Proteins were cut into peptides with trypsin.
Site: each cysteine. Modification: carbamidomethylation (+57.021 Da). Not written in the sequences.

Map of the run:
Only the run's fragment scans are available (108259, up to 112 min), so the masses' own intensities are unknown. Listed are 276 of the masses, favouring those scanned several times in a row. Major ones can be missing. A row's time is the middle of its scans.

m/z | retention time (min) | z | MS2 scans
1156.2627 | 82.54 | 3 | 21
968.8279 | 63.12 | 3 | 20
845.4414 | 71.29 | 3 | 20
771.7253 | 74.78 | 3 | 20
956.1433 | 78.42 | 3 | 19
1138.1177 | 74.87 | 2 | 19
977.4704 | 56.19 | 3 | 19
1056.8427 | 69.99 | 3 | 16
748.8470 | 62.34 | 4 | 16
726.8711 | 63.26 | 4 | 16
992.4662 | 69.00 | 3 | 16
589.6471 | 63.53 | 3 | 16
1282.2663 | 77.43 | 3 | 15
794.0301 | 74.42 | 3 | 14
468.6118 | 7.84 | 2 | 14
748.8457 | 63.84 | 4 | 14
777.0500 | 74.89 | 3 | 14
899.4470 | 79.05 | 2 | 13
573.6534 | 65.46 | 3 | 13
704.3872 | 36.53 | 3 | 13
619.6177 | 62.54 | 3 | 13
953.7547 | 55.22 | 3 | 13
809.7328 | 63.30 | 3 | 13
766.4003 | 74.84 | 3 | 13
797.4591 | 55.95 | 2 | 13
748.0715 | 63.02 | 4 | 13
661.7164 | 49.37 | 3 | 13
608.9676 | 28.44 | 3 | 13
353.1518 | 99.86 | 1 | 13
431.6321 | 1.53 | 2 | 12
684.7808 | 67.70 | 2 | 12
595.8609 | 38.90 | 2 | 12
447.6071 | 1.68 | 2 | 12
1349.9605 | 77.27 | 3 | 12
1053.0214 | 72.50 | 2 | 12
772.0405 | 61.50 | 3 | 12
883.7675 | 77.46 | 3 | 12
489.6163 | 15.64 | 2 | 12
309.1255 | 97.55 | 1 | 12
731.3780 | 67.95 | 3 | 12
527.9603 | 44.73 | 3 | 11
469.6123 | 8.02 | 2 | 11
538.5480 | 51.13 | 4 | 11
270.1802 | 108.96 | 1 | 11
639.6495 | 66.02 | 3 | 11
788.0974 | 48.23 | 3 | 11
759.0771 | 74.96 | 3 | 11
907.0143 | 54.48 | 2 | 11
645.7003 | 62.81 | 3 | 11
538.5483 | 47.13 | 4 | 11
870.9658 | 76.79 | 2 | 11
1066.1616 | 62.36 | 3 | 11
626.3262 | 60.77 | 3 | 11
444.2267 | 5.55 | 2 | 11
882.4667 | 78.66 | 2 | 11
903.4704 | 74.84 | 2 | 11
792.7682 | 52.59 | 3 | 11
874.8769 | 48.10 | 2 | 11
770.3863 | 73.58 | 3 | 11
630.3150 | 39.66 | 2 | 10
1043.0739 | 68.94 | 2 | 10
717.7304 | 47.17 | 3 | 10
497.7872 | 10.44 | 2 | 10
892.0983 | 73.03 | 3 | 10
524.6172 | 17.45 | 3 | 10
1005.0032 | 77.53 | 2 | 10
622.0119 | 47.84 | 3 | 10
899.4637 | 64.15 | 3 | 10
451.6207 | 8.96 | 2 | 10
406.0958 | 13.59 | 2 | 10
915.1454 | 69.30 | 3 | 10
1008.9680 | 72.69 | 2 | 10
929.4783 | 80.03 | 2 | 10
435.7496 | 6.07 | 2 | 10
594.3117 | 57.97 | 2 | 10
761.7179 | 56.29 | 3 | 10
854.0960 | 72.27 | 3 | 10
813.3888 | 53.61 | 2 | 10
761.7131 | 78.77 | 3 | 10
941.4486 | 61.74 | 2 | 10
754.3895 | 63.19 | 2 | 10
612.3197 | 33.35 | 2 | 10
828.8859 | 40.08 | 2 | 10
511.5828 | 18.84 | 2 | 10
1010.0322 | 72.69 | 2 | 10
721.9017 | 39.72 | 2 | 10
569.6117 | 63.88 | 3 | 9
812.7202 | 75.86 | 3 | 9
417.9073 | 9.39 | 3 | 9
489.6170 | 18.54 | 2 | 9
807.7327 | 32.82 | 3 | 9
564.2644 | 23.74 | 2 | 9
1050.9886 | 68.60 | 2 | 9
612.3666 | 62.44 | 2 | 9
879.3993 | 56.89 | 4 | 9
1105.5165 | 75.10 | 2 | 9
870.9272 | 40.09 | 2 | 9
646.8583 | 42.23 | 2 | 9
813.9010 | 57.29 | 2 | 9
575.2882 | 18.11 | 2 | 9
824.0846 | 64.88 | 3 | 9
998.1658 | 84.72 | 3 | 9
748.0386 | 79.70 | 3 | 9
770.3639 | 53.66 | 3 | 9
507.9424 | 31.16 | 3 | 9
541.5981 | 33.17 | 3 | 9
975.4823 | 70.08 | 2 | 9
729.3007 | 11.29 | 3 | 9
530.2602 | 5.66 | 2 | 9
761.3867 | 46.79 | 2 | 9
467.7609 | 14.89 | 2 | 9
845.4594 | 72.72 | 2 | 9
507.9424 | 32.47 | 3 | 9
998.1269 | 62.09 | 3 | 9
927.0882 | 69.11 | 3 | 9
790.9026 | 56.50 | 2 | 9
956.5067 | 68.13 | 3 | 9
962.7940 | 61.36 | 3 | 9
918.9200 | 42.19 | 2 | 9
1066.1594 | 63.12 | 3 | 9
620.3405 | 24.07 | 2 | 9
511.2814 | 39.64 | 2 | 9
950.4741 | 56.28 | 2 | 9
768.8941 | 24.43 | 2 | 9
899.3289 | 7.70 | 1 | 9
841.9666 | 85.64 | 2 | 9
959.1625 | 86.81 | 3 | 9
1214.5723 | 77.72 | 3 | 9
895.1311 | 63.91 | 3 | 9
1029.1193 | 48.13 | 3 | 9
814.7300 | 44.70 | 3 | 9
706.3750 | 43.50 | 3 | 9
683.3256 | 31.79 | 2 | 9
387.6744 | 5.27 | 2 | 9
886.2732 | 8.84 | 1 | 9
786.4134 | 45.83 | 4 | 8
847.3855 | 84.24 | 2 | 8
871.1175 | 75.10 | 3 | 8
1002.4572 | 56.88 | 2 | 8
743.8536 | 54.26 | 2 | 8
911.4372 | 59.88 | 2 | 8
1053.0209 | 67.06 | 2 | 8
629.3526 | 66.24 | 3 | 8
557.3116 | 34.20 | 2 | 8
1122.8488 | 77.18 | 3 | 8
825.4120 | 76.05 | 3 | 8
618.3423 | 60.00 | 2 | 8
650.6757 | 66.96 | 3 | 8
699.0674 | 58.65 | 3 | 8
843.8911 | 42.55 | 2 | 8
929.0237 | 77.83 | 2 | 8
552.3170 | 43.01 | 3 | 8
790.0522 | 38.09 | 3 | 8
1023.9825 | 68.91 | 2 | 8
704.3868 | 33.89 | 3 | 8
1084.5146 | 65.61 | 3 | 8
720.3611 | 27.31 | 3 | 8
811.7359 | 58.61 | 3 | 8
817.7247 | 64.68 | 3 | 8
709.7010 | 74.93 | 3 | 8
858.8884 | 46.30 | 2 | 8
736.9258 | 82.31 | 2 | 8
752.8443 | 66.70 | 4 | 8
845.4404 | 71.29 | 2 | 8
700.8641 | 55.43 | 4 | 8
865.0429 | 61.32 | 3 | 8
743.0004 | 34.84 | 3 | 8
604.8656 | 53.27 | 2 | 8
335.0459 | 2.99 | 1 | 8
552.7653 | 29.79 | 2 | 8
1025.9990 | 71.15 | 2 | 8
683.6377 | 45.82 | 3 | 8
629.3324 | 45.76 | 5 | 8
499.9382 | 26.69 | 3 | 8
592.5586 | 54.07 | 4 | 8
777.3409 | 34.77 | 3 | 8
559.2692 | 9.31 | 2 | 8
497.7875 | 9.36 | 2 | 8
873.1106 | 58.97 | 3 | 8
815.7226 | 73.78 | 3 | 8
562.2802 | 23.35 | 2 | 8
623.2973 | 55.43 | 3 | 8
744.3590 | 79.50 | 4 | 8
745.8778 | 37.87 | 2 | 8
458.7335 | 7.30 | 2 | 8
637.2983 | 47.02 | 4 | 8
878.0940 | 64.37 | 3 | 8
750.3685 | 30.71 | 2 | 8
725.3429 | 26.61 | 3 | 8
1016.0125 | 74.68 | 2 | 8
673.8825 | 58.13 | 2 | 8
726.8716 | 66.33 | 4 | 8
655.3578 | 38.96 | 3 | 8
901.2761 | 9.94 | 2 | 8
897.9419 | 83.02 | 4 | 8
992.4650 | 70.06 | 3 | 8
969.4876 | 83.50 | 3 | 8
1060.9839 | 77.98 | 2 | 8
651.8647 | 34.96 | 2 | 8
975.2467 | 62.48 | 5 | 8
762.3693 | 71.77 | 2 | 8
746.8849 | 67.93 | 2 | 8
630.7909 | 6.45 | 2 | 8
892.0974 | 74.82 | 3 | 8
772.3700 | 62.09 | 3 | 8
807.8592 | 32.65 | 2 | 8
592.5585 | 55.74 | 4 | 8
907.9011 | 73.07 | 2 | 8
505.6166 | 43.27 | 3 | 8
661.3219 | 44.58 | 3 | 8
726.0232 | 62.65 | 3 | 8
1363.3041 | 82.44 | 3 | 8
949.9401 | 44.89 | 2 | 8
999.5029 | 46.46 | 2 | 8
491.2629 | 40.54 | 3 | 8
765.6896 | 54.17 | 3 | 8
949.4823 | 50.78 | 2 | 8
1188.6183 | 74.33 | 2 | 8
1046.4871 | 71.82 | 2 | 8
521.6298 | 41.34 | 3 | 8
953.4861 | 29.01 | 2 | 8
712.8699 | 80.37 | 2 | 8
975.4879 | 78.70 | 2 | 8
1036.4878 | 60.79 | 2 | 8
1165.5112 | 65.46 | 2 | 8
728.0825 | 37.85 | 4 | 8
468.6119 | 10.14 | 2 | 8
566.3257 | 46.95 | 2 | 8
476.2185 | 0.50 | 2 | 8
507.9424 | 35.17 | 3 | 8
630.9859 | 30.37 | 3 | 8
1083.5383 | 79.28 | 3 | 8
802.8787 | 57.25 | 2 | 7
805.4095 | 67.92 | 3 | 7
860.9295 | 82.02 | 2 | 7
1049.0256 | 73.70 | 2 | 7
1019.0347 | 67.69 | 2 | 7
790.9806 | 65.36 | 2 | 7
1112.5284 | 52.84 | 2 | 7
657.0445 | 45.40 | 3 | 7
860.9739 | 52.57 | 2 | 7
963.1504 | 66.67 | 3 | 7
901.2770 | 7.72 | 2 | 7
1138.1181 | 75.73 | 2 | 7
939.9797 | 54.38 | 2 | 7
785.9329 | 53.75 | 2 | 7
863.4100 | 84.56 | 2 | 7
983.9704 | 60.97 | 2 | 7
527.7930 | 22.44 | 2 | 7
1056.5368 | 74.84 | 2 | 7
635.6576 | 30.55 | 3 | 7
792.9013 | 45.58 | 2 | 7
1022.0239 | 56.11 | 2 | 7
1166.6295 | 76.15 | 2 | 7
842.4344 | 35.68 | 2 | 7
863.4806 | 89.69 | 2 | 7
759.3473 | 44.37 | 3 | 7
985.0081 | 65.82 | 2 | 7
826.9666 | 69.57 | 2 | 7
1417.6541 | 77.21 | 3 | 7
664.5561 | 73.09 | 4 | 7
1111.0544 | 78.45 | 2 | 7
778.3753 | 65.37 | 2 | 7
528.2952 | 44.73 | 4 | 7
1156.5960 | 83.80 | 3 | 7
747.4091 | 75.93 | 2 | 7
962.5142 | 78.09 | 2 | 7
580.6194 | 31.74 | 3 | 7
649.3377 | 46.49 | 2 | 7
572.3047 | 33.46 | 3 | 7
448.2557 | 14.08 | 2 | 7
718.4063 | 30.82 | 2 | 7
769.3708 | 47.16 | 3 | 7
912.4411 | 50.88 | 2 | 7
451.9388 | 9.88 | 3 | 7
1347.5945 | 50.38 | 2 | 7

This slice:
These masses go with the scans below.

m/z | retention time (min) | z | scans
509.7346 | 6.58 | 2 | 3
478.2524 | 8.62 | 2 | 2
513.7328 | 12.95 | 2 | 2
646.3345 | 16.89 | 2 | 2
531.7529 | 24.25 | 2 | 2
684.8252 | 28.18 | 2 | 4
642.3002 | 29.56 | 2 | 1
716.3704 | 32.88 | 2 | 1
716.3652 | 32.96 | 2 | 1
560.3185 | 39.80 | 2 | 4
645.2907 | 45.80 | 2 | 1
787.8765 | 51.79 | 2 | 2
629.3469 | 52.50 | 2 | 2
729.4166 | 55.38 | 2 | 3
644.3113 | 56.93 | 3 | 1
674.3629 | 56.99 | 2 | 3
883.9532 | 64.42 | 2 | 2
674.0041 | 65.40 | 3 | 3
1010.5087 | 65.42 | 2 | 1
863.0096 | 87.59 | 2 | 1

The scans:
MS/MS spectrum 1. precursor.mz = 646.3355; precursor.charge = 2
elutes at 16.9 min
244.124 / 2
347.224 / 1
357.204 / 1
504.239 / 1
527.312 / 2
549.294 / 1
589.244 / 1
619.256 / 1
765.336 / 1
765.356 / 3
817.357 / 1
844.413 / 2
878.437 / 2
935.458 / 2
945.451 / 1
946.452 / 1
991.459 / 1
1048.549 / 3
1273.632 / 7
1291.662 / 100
Peak annotations:
- 1291.66: prec
- 765.36: y7
- 1048.55: y10
- 244.12: b2
- 935.46: y9
- 878.44: y8
- 527.31: b5
- 357.20: b3
- 946.45: b9+i
- 945.45: b9
- 347.22: y3
- 549.29: y5
Ranked matches:
1. KDLGITDSDISK (prob. 90%)

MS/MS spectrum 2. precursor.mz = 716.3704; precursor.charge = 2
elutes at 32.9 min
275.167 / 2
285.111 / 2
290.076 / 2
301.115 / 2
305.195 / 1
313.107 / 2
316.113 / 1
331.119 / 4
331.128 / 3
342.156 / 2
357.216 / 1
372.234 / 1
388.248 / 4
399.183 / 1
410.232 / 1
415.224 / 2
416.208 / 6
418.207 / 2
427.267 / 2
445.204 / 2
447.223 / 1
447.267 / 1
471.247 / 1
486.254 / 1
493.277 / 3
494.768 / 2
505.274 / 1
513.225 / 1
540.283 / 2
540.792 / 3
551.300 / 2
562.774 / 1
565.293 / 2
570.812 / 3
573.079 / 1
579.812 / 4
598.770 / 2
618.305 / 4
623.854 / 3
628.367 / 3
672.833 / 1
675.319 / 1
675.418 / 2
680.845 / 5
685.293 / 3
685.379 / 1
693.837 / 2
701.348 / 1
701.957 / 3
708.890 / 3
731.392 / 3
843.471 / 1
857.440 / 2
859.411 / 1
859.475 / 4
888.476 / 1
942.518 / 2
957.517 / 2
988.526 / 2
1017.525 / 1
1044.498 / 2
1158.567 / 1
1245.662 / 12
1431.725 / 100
Peak annotations:
- 1431.73: prec
- 1245.66: y12
- 680.85: y13(2+)
- 859.48: y8
- 388.25: y4
- 579.81: y11(2+)
- 618.31: y6
- 731.39: y7
- 331.13: b4
- 570.81: y11-18(2+)
- 988.53: y9
- 494.77: y9(2+)
- 313.11: b4-18
- 275.17: y3
- 1044.50: b10
- 551.30: y10(2+)
- 701.35: b7
- 486.25: y5-17
Ranked matches:
1. ADSGIEKLDDLAGK (prob. 99%)

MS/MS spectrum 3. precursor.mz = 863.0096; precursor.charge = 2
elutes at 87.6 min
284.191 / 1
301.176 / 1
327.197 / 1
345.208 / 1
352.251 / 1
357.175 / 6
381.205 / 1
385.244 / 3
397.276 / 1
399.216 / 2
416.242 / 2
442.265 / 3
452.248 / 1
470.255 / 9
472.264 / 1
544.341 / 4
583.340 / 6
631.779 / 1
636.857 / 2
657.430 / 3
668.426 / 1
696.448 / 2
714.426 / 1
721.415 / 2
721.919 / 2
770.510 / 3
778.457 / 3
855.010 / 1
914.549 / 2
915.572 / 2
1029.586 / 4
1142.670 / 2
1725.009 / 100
Peak annotations:
- 1725.01: prec
- 470.26: b5
- 583.34: b6
- 1029.59: y10
- 544.34: y5
- 770.51: y7
- 657.43: y6
- 442.27: a5
- 399.22: b4
- 416.24: y4
- 721.92: y14(2+)+i
- 914.55: y9
- 721.42: y14(2+)
- 1142.67: y11
- 345.21: y3
- 452.25: b5-18
- 284.19: b3
- 327.20: y3-18
- 381.21: b4-18
Ranked matches:
1. GIIDAILDGSILKAPTK (prob. 99%)

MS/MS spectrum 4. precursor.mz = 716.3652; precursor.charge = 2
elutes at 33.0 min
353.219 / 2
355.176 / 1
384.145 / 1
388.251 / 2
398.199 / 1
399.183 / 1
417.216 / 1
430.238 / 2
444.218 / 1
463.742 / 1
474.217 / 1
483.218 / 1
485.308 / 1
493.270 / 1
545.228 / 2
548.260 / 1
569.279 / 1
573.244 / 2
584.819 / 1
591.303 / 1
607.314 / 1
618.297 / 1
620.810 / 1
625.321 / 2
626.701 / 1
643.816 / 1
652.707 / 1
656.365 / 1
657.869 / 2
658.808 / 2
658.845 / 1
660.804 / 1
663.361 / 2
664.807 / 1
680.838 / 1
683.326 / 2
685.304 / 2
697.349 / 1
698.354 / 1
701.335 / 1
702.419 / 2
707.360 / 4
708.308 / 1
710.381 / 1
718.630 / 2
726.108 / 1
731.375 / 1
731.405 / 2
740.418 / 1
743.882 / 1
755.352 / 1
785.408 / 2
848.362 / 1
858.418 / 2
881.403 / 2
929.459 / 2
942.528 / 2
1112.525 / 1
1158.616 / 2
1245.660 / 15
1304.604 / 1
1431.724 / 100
Same precursor as scan 2 and at about the same time. Recurring here: that scan's b7, y4, y6, y7, y12 and y13(2+).
Peak annotations:
- 1245.66: y12
- 707.36: prec-18(2+)
- 430.24: y8(2+)
- 1158.62: y11
- 388.25: y4
- 731.41: y7
- 929.46: b9
- 573.24: b6
- 683.33: b7-18
- 680.84: y13(2+)
- 701.34: b7
- 618.30: y6
Ranked matches:
1. ADSGIEKLDDLAGK (prob. 99%)

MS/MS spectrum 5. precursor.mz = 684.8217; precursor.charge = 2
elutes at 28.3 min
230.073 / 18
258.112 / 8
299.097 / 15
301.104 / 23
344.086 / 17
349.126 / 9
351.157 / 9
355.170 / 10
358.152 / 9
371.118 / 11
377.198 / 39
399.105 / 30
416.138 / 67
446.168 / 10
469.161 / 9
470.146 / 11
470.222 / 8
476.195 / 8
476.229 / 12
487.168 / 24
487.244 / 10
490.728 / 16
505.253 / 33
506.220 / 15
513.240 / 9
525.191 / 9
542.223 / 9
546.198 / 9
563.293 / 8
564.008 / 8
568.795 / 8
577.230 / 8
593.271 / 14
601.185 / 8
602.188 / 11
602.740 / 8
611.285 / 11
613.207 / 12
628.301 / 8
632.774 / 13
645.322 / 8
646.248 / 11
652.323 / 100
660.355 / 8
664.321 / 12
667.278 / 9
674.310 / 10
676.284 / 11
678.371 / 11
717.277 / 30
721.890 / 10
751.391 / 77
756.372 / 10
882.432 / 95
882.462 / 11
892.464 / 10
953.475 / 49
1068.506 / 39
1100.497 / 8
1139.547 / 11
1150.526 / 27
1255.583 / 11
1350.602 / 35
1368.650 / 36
Peak annotations:
- 652.32: y5
- 751.39: y6
- 416.14: b4
- 377.20: y3
- 505.25: y4
- 399.11: b4-17
- 230.07: b2
- 506.22: FQTE internal
- 487.24: y4-18
Ranked matches:
1. NDADSIVFQTEK picked at isotope +2 (prob. 99%)

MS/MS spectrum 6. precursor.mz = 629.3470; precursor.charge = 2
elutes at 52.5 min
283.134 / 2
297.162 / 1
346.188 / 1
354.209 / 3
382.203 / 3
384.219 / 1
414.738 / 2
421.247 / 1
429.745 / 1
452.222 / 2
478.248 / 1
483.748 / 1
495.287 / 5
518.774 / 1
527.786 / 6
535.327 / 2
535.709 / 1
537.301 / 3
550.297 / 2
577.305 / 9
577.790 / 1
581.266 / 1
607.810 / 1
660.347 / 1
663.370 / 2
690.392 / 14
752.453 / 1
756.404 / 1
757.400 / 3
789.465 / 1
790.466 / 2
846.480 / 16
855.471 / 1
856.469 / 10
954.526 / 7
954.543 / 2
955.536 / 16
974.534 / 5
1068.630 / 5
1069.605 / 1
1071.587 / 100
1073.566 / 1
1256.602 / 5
Peak annotations:
- 1071.59: y10
- 846.48: y8
- 690.39: y6
- 577.31: y5
- 527.79: y10-17(2+)
- 495.29: PQGVI internal
- 974.53: y9
- 382.20: VPQG internal
- 550.30: b6-18
- 663.37: b7-18
- 414.74: y8-18(2+)
- 789.47: y7
Ranked matches:
1. SVPQGVIGLMTR (prob. 99%)

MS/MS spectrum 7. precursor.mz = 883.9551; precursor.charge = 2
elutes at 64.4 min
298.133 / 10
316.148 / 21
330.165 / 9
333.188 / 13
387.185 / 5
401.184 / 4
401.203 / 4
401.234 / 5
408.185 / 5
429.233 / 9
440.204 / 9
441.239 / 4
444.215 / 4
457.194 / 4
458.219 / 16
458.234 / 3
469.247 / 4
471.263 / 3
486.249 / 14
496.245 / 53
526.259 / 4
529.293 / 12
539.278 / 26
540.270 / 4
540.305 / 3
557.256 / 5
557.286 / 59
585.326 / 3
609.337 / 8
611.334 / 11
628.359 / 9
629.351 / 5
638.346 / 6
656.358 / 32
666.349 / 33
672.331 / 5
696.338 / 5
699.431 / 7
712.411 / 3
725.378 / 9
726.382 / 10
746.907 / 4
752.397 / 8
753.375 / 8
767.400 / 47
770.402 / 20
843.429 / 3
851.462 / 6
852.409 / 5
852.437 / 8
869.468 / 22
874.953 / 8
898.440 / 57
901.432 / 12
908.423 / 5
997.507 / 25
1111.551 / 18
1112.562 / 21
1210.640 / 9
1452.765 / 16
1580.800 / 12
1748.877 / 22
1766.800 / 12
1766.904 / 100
Peak annotations:
- 1766.90: prec
- 557.29: b6
- 898.44: y8
- 496.25: y4
- 767.40: y7
- 666.35: y6
- 656.36: b7
- 539.28: b6-18
- 997.51: y9
- 869.47: b9
- 1112.56: y10+i
- 316.15: b3
- 770.40: b8
- 1111.55: y10
- 486.25: b5
- 333.19: y3
- 1580.80: y15
- 529.29: a6
- 726.38: y14(2+)
- 298.13: b3-18
- 330.17: SEL internal
- 628.36: a7
- 429.23: b4
- 874.95: prec-18(2+)
- 609.34: y5
- 753.38: b8-17
- 752.40: b8-18
- 852.44: b9-17
- 851.46: b9-18
- 638.35: b7-18
- 401.23: a4
- 387.19: SELG internal
Ranked matches:
1. VSELGAVNVMTGIYTGR (prob. 99%)

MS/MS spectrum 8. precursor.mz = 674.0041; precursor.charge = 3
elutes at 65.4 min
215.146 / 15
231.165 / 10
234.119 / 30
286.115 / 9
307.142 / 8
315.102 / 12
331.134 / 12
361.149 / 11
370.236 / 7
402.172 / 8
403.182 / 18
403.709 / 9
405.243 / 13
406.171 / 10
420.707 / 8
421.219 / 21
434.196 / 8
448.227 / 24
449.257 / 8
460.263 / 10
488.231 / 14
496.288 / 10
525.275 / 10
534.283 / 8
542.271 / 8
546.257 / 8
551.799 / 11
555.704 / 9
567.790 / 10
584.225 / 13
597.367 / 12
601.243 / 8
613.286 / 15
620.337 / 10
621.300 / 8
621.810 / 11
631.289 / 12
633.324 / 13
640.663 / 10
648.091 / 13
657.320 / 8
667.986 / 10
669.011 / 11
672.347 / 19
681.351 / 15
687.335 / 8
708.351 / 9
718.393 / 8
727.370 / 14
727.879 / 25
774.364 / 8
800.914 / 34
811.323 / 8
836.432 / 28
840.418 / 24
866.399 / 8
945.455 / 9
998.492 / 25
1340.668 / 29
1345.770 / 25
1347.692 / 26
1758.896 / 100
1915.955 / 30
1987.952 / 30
Peak annotations:
- 1758.90: y17
- 800.91: y15(2+)
- 234.12: a2
- 1340.67: y13
- 836.43: y16(2+)
- 998.49: y10
- 840.42: y8
- 727.37: y14(2+)
- 331.13: b3-18
- 402.17: b4-18
- 621.30: y12(2+)
- 420.71: y8(2+)
Ranked matches:
1. NFSAFIVDKGTPGFSFGTK (prob. 90%)

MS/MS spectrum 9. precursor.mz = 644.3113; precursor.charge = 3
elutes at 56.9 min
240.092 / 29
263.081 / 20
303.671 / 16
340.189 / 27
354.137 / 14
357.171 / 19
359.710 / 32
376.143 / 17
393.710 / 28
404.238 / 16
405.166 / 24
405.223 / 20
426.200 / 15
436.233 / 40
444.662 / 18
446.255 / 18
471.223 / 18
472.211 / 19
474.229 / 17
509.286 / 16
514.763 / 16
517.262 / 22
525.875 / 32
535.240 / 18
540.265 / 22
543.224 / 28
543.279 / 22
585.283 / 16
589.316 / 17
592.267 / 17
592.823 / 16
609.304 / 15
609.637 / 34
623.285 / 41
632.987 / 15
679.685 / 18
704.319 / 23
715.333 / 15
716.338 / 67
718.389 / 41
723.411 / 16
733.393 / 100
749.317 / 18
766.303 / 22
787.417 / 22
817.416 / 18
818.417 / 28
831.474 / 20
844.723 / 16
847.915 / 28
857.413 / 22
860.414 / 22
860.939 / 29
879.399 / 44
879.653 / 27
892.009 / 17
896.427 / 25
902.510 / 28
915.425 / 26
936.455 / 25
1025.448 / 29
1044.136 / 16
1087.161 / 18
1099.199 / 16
Peak annotations: none
Ranked matches: none found

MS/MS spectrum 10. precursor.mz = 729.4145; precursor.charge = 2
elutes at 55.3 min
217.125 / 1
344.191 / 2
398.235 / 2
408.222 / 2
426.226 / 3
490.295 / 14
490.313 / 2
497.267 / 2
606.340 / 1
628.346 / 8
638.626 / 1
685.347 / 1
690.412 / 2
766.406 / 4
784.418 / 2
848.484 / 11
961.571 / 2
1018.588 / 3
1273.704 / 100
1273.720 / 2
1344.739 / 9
Peak annotations:
- 490.30: y4
- 848.48: y8
- 1344.74: y14
- 628.35: y13-18(2+)
- 1018.59: y10
- 690.41: y6
- 497.27: b6
- 961.57: y9
- 1273.72: y13
Ranked matches:
1. LAPGTGIGTTVPFVK (prob. 99%)

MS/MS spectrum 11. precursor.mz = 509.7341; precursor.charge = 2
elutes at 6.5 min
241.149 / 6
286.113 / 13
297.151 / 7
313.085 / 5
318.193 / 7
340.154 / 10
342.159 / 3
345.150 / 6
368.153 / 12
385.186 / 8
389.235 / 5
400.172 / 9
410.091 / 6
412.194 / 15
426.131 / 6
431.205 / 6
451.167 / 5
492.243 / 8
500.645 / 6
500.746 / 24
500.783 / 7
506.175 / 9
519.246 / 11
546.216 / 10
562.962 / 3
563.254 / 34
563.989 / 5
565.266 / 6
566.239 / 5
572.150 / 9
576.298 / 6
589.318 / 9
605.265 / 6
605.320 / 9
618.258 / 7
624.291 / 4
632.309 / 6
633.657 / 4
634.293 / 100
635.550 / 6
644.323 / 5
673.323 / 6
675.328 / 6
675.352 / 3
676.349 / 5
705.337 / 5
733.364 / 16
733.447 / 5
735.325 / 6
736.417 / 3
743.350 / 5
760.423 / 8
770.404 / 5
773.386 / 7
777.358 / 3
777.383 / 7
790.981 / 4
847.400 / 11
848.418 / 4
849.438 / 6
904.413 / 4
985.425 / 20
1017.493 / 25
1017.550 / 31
Peak annotations:
- 634.29: y6
- 563.25: y5
- 733.36: y7
- 286.11: b4
- 368.15: b5-17
- 847.40: y8
- 385.19: b5
- 904.41: y9
Ranked matches:
1. GGGNVAMDAAR (prob. 99%)

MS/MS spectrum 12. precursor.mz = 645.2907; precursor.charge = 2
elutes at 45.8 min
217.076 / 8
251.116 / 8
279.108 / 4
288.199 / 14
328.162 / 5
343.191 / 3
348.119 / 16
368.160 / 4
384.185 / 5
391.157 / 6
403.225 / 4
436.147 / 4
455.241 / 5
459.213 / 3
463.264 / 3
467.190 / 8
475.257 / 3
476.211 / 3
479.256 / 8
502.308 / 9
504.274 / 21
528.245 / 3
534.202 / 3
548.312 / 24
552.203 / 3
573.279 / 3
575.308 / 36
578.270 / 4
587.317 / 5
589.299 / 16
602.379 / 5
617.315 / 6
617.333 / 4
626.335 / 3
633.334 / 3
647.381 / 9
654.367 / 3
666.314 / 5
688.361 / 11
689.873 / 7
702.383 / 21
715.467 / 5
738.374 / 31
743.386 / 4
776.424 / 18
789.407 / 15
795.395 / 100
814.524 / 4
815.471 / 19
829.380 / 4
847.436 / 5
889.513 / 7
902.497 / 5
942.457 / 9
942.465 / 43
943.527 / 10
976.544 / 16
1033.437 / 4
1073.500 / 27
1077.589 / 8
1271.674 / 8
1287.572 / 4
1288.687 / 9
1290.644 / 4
Peak annotations:
- 795.40: y7
- 942.47: y8
- 575.31: y5
- 738.37: y6
- 1073.50: y9
- 504.27: y4
- 348.12: b3
- 288.20: y2
- 217.08: b2
- 403.23: y3
- 368.16: FGY internal
- 552.20: b5
- 528.25: y9-18(2+)
- 534.20: b5-18
Ranked matches:
1. SEMFGYATDLR (prob. 99%)

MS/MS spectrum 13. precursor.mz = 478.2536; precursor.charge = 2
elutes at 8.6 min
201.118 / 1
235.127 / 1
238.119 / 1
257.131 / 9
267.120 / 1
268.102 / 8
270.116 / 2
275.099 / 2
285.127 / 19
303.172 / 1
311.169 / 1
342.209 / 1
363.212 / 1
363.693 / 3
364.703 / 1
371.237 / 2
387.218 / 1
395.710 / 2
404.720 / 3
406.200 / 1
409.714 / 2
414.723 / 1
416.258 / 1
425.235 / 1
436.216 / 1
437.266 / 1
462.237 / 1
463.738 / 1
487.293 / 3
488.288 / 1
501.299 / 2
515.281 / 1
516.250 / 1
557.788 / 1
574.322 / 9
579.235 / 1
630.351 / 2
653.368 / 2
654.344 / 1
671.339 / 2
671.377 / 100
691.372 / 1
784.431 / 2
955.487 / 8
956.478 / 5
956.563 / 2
Peak annotations:
- 671.38: y7
- 285.13: b2
- 574.32: y6
- 404.72: y8(2+)
- 487.29: y5
- 653.37: y7-18
- 395.71: y8-18(2+)
- 303.17: y3
- 654.34: y7-17
- 416.26: y4
- 267.12: b2-18
Ranked matches:
1. FHPSALAGR (prob. 99%)

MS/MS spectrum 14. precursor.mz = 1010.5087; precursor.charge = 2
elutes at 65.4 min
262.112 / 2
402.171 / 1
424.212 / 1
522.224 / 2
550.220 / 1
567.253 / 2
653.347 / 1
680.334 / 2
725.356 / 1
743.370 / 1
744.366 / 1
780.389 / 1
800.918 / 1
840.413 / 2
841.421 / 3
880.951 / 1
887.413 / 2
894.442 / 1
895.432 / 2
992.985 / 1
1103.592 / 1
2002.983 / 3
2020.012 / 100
Peak annotations:
- 2020.01: prec
- 567.25: b5
- 840.41: y8
- 680.33: b6
- 262.11: b2
- 800.92: y15(2+)
- 894.44: b8
- 550.22: b5-17
- 402.17: b4-18
- 743.37: y7
- 725.36: y7-18
Ranked matches:
1. NFSAFIVDKGTPGFSFGTK (prob. 90%)

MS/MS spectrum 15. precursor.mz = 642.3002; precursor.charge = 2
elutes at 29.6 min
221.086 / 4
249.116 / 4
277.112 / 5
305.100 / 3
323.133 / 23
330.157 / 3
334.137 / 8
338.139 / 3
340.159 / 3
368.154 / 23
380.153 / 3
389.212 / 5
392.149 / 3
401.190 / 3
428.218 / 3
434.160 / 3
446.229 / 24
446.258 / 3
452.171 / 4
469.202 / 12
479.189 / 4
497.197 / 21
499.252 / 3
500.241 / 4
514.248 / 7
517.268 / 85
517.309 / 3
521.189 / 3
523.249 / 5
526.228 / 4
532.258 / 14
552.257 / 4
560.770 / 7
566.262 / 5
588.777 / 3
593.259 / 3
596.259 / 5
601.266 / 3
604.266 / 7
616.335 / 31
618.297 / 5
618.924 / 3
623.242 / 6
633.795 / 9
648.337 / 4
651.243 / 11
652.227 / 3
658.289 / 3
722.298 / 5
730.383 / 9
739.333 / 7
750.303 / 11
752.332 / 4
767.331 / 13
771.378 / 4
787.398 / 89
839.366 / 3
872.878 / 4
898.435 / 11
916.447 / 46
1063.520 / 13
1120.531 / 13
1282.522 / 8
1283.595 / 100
Peak annotations:
- 1283.60: prec
- 787.40: y8
- 517.27: y5
- 916.45: y9
- 616.34: y6
- 446.23: y4
- 368.15: b3
- 497.20: b4
- 532.26: y10(2+)
- 767.33: b7
- 1063.52: y10
- 1120.53: y11
- 469.20: a4
- 651.24: b6-17
- 898.44: y9-18
- 750.30: b7-17
- 633.80: prec-17(2+)
- 730.38: y7
- 334.14: GFE internal
- 739.33: a7
- 560.77: y11(2+)
- 389.21: y3
- 523.25: y10-18(2+)
- 552.26: y11-17(2+)
- 479.19: b4-18
- 500.24: y5-17
- 340.16: a3
- 428.22: y4-18
- 499.25: y5-18
Ranked matches:
1. YGFEGNVAGVDR (prob. 99%)

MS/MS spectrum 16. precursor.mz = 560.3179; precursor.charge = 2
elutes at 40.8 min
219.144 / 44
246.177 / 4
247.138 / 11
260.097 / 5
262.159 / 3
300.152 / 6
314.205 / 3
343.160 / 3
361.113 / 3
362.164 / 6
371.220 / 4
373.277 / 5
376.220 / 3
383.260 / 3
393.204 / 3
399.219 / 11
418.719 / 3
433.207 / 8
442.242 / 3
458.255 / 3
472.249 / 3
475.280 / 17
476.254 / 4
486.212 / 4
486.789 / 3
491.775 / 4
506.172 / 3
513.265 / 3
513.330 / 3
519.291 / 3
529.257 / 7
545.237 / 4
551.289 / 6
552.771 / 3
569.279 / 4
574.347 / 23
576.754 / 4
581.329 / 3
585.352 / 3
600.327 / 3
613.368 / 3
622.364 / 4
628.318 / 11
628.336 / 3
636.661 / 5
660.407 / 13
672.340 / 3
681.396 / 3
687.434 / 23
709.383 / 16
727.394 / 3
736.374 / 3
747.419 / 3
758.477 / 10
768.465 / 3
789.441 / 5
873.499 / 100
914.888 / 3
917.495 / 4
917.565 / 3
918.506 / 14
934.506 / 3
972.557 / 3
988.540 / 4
Peak annotations:
- 873.50: y8
- 219.14: a2
- 687.43: y6
- 574.35: y5
- 475.28: y4
- 399.22: VDAI internal
- 247.14: b2
- 758.48: y7
- 433.21: b4
- 300.15: DAI internal
- 362.16: b3
- 246.18: y2
- 371.22: y7-17(2+)
- 486.79: y9(2+)
- 972.56: y9
- 458.26: y4-17
Ranked matches:
1. FVDAIVQTVK (prob. 98%)

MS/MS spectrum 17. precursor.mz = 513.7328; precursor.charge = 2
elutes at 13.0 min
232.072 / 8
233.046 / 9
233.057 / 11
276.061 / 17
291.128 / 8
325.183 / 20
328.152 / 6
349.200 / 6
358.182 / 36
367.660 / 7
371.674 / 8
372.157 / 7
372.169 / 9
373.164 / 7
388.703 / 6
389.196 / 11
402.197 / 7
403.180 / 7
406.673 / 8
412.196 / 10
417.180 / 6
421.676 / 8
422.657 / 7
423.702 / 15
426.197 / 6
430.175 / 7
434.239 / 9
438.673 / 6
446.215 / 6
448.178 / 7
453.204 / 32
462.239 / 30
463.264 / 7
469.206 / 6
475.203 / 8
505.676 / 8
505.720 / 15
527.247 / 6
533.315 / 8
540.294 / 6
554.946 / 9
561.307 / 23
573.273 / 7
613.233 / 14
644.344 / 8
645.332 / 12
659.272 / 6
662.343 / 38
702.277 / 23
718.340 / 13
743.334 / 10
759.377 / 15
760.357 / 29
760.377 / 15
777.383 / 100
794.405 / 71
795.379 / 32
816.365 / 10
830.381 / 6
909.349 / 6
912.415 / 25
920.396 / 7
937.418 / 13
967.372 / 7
Peak annotations:
- 777.38: b7
- 453.20: HVTD internal
- 462.24: b4
- 760.36: b7-17
- 912.42: y8
- 561.31: b5
- 702.28: y6
- 325.18: b3
- 759.38: b7-18
- 937.42: b8
- 645.33: b6-17
- 389.20: b7(2+)
- 644.34: b6-18
- 533.32: a5
- 232.07: y2-18
- 469.21: b8(2+)
Ranked matches:
1. NPIHVTDCA (prob. 99%)

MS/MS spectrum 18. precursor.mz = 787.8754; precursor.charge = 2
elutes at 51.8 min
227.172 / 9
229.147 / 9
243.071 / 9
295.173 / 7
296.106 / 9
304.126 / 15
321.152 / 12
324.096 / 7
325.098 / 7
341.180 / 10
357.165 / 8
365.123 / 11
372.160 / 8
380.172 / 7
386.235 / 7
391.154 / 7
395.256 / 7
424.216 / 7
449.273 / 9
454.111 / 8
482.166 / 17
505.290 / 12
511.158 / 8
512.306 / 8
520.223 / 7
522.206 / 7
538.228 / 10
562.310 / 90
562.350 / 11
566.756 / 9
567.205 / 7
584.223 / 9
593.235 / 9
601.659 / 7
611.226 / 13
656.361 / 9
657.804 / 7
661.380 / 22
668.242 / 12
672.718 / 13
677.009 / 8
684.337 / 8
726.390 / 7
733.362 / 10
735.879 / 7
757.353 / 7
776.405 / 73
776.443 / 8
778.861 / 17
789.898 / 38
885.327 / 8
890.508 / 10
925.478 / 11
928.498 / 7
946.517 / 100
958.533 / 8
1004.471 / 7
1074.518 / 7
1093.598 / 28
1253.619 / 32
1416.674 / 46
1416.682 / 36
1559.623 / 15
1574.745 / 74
Peak annotations:
- 946.52: y10
- 562.31: y6
- 1574.75: prec
- 776.41: y8
- 1416.68: y13
- 1253.62: y12
- 1093.60: y11
- 661.38: y7
- 778.86: prec-18(2+)
- 482.17: b4
- 304.13: b3-18
- 611.23: b5-18
- 505.29: y5
- 668.24: b6-18
- 365.12: CFG internal
- 296.11: YC-28 internal
- 324.10: YC internal
- 928.50: y10-18
Ranked matches:
1. GTYCFGIDVGGTTVK (prob. 99%)

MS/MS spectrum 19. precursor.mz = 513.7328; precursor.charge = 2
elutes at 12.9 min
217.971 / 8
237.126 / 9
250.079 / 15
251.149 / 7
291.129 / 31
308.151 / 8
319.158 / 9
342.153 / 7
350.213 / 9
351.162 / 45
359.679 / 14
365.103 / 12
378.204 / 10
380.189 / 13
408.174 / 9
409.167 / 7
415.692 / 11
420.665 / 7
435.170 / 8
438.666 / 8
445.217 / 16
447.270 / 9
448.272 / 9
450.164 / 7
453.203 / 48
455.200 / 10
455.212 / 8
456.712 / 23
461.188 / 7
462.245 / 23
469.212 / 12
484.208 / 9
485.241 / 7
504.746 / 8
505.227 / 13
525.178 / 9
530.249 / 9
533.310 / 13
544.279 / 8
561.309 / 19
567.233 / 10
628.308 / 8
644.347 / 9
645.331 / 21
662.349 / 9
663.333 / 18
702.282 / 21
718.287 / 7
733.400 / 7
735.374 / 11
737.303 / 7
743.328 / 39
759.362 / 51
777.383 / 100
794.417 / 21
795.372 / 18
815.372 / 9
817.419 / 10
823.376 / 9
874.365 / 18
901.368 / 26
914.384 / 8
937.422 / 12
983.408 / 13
The same precursor as scan 17 and at about the same time. Shared peaks include that scan's b4, b5, b7, b8, b8(2+) and y6.
Peak annotations:
- 777.38: b7
- 759.36: b7-18
- 453.20: HVTD internal
- 462.25: b4
- 456.71: y8(2+)
- 645.33: b6-17
- 702.28: y6
- 561.31: b5
- 445.22: b4-17
- 380.19: b7-18(2+)
- 505.23: prec-17(2+)
- 469.21: b8(2+)
- 365.10: y3
- 937.42: b8
- 350.21: IHV internal
- 644.35: b6-18
- 815.37: y7
- 662.35: b6
- 447.27: PIHV internal
- 544.28: b5-17
Ranked matches:
1. NPIHVTDCA (prob. 99%)

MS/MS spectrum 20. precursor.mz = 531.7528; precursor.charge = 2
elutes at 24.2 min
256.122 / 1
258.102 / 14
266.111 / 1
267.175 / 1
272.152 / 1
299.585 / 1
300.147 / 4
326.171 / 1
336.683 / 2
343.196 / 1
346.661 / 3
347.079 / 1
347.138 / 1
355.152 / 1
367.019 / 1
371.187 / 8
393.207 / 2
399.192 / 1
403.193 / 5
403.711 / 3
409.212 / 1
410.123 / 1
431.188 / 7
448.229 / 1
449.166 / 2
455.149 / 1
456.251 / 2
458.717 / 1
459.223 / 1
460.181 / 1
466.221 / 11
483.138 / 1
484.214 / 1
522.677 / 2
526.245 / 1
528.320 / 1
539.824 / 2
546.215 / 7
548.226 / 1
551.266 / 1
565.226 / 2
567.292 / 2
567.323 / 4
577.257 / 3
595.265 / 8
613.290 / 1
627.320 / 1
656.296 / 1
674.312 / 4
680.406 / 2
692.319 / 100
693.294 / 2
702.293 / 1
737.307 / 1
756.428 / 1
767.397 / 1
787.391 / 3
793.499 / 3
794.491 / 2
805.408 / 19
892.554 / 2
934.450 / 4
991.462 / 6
Peak annotations:
- 692.32: y6
- 805.41: y7
- 258.10: b3
- 466.22: y4
- 371.19: b4
- 595.27: y5
- 546.22: PEGFD internal
- 431.19: PEGF internal
- 991.46: y9
- 674.31: y6-18
- 934.45: y8
- 346.66: y6(2+)
- 787.39: y7-18
- 577.26: y5-18
- 343.20: a4
- 409.21: y3
- 458.72: y8-18(2+)
- 459.22: y8-17(2+)
Ranked matches:
1. AGELPEGFDK (prob. 99%)

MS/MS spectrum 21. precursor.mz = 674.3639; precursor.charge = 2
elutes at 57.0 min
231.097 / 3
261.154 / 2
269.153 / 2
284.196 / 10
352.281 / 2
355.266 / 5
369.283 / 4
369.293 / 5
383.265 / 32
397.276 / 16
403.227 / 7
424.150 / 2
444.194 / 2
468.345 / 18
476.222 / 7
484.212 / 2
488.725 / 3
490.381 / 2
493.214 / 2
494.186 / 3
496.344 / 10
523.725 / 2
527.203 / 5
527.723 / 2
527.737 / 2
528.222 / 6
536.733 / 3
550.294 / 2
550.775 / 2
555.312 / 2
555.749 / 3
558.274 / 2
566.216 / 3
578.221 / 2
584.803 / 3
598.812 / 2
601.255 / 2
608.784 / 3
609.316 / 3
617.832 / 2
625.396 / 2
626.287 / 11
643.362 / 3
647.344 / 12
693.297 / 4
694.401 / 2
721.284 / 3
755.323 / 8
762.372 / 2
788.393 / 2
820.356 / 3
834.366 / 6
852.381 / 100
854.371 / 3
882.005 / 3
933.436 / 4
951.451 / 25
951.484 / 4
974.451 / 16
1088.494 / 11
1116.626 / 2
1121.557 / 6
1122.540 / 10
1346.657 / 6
Peak annotations:
- 852.38: y8
- 383.27: LGIV internal
- 951.45: y9
- 397.28: b4
- 626.29: y6
- 284.20: b3
- 496.34: b5
- 755.32: y7
- 476.22: y9(2+)
- 834.37: y8-18
- 1121.56: y11
- 369.28: a4
- 933.44: y9-18
- 609.32: y12-17(2+)
- 617.83: y12(2+)
Ranked matches:
1. LLGIVPEANDGHL (prob. 99%)

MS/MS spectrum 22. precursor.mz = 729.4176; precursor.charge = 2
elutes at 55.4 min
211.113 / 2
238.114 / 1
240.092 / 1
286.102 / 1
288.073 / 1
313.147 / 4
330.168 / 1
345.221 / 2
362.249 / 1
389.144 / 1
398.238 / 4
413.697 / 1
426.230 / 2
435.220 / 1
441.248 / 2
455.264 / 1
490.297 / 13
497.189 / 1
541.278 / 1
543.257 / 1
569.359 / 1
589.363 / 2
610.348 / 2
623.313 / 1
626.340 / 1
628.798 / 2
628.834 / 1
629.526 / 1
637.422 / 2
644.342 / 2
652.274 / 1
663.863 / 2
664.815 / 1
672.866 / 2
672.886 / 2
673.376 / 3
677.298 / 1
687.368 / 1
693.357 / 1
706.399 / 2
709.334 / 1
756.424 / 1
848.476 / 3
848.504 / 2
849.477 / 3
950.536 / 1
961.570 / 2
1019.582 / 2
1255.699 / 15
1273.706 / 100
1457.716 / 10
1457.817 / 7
Same precursor as scan 10 and at about the same time. Recurring here: that scan's y4, y8, y9 and y13.
Peak annotations:
- 1273.71: y13
- 1255.70: y13-18
- 490.30: y4
- 1457.82: prec
- 313.15: PGTG internal
- 673.38: y6-17
- 848.48: y8
- 426.23: PGTGI internal
- 589.36: y5
- 663.86: y14-18(2+)
- 610.35: b7
- 672.89: y14(2+)
- 961.57: y9
- 628.83: y13-17(2+)
- 950.54: b11-18
Ranked matches:
1. LAPGTGIGTTVPFVK (prob. 90%)

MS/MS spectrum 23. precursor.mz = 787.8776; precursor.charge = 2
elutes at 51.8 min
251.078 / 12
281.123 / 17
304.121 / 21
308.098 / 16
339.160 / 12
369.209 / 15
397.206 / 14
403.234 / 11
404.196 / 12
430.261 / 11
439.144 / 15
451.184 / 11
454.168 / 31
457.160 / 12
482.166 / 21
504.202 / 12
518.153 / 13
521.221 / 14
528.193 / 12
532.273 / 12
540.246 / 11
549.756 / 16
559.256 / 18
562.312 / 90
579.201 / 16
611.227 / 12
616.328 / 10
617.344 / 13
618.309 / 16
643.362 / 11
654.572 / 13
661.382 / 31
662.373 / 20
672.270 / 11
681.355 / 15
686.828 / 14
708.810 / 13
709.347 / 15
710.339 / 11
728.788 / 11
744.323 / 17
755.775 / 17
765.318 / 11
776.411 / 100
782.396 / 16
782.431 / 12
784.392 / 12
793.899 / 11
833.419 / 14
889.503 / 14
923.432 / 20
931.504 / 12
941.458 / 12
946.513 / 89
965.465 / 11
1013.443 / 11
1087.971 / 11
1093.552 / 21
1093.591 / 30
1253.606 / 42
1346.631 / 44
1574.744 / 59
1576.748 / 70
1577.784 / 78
Same precursor as scan 18 and at about the same time. The peaks in common include that scan's b4, y6, y7, y8, y10, y11 and y12.
Peak annotations:
- 776.41: y8
- 562.31: y6
- 946.51: y10
- 1574.74: prec
- 1253.61: y12
- 661.38: y7
- 1093.59: y11
- 304.12: b3-18
- 482.17: b4
- 618.31: y12-18(2+)
- 889.50: y9
- 611.23: b5-18
- 430.26: y4-18
- 1013.44: b9
- 643.36: y7-18
Ranked matches:
1. GTYCFGIDVGGTTVK (prob. 99%)

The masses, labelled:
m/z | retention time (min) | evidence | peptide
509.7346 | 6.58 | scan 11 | GGGNVAMDAAR
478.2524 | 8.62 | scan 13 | FHPSALAGR
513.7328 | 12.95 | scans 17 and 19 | NPIHVTDCA
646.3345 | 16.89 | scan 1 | KDLGITDSDISK
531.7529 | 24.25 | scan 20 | AGELPEGFDK
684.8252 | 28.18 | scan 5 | NDADSIVFQTEK picked at isotope +2
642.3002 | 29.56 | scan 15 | YGFEGNVAGVDR
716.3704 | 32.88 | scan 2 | ADSGIEKLDDLAGK
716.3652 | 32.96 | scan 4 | ADSGIEKLDDLAGK
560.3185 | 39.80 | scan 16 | FVDAIVQTVK
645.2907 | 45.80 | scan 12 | SEMFGYATDLR
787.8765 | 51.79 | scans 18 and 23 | GTYCFGIDVGGTTVK
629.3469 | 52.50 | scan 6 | SVPQGVIGLMTR
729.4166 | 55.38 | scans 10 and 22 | LAPGTGIGTTVPFVK
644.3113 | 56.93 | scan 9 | unknown
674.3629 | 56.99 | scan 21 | LLGIVPEANDGHL
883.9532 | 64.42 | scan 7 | VSELGAVNVMTGIYTGR
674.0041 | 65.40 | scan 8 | NFSAFIVDKGTPGFSFGTK
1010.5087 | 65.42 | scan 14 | NFSAFIVDKGTPGFSFGTK
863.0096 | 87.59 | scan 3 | GIIDAILDGSILKAPTK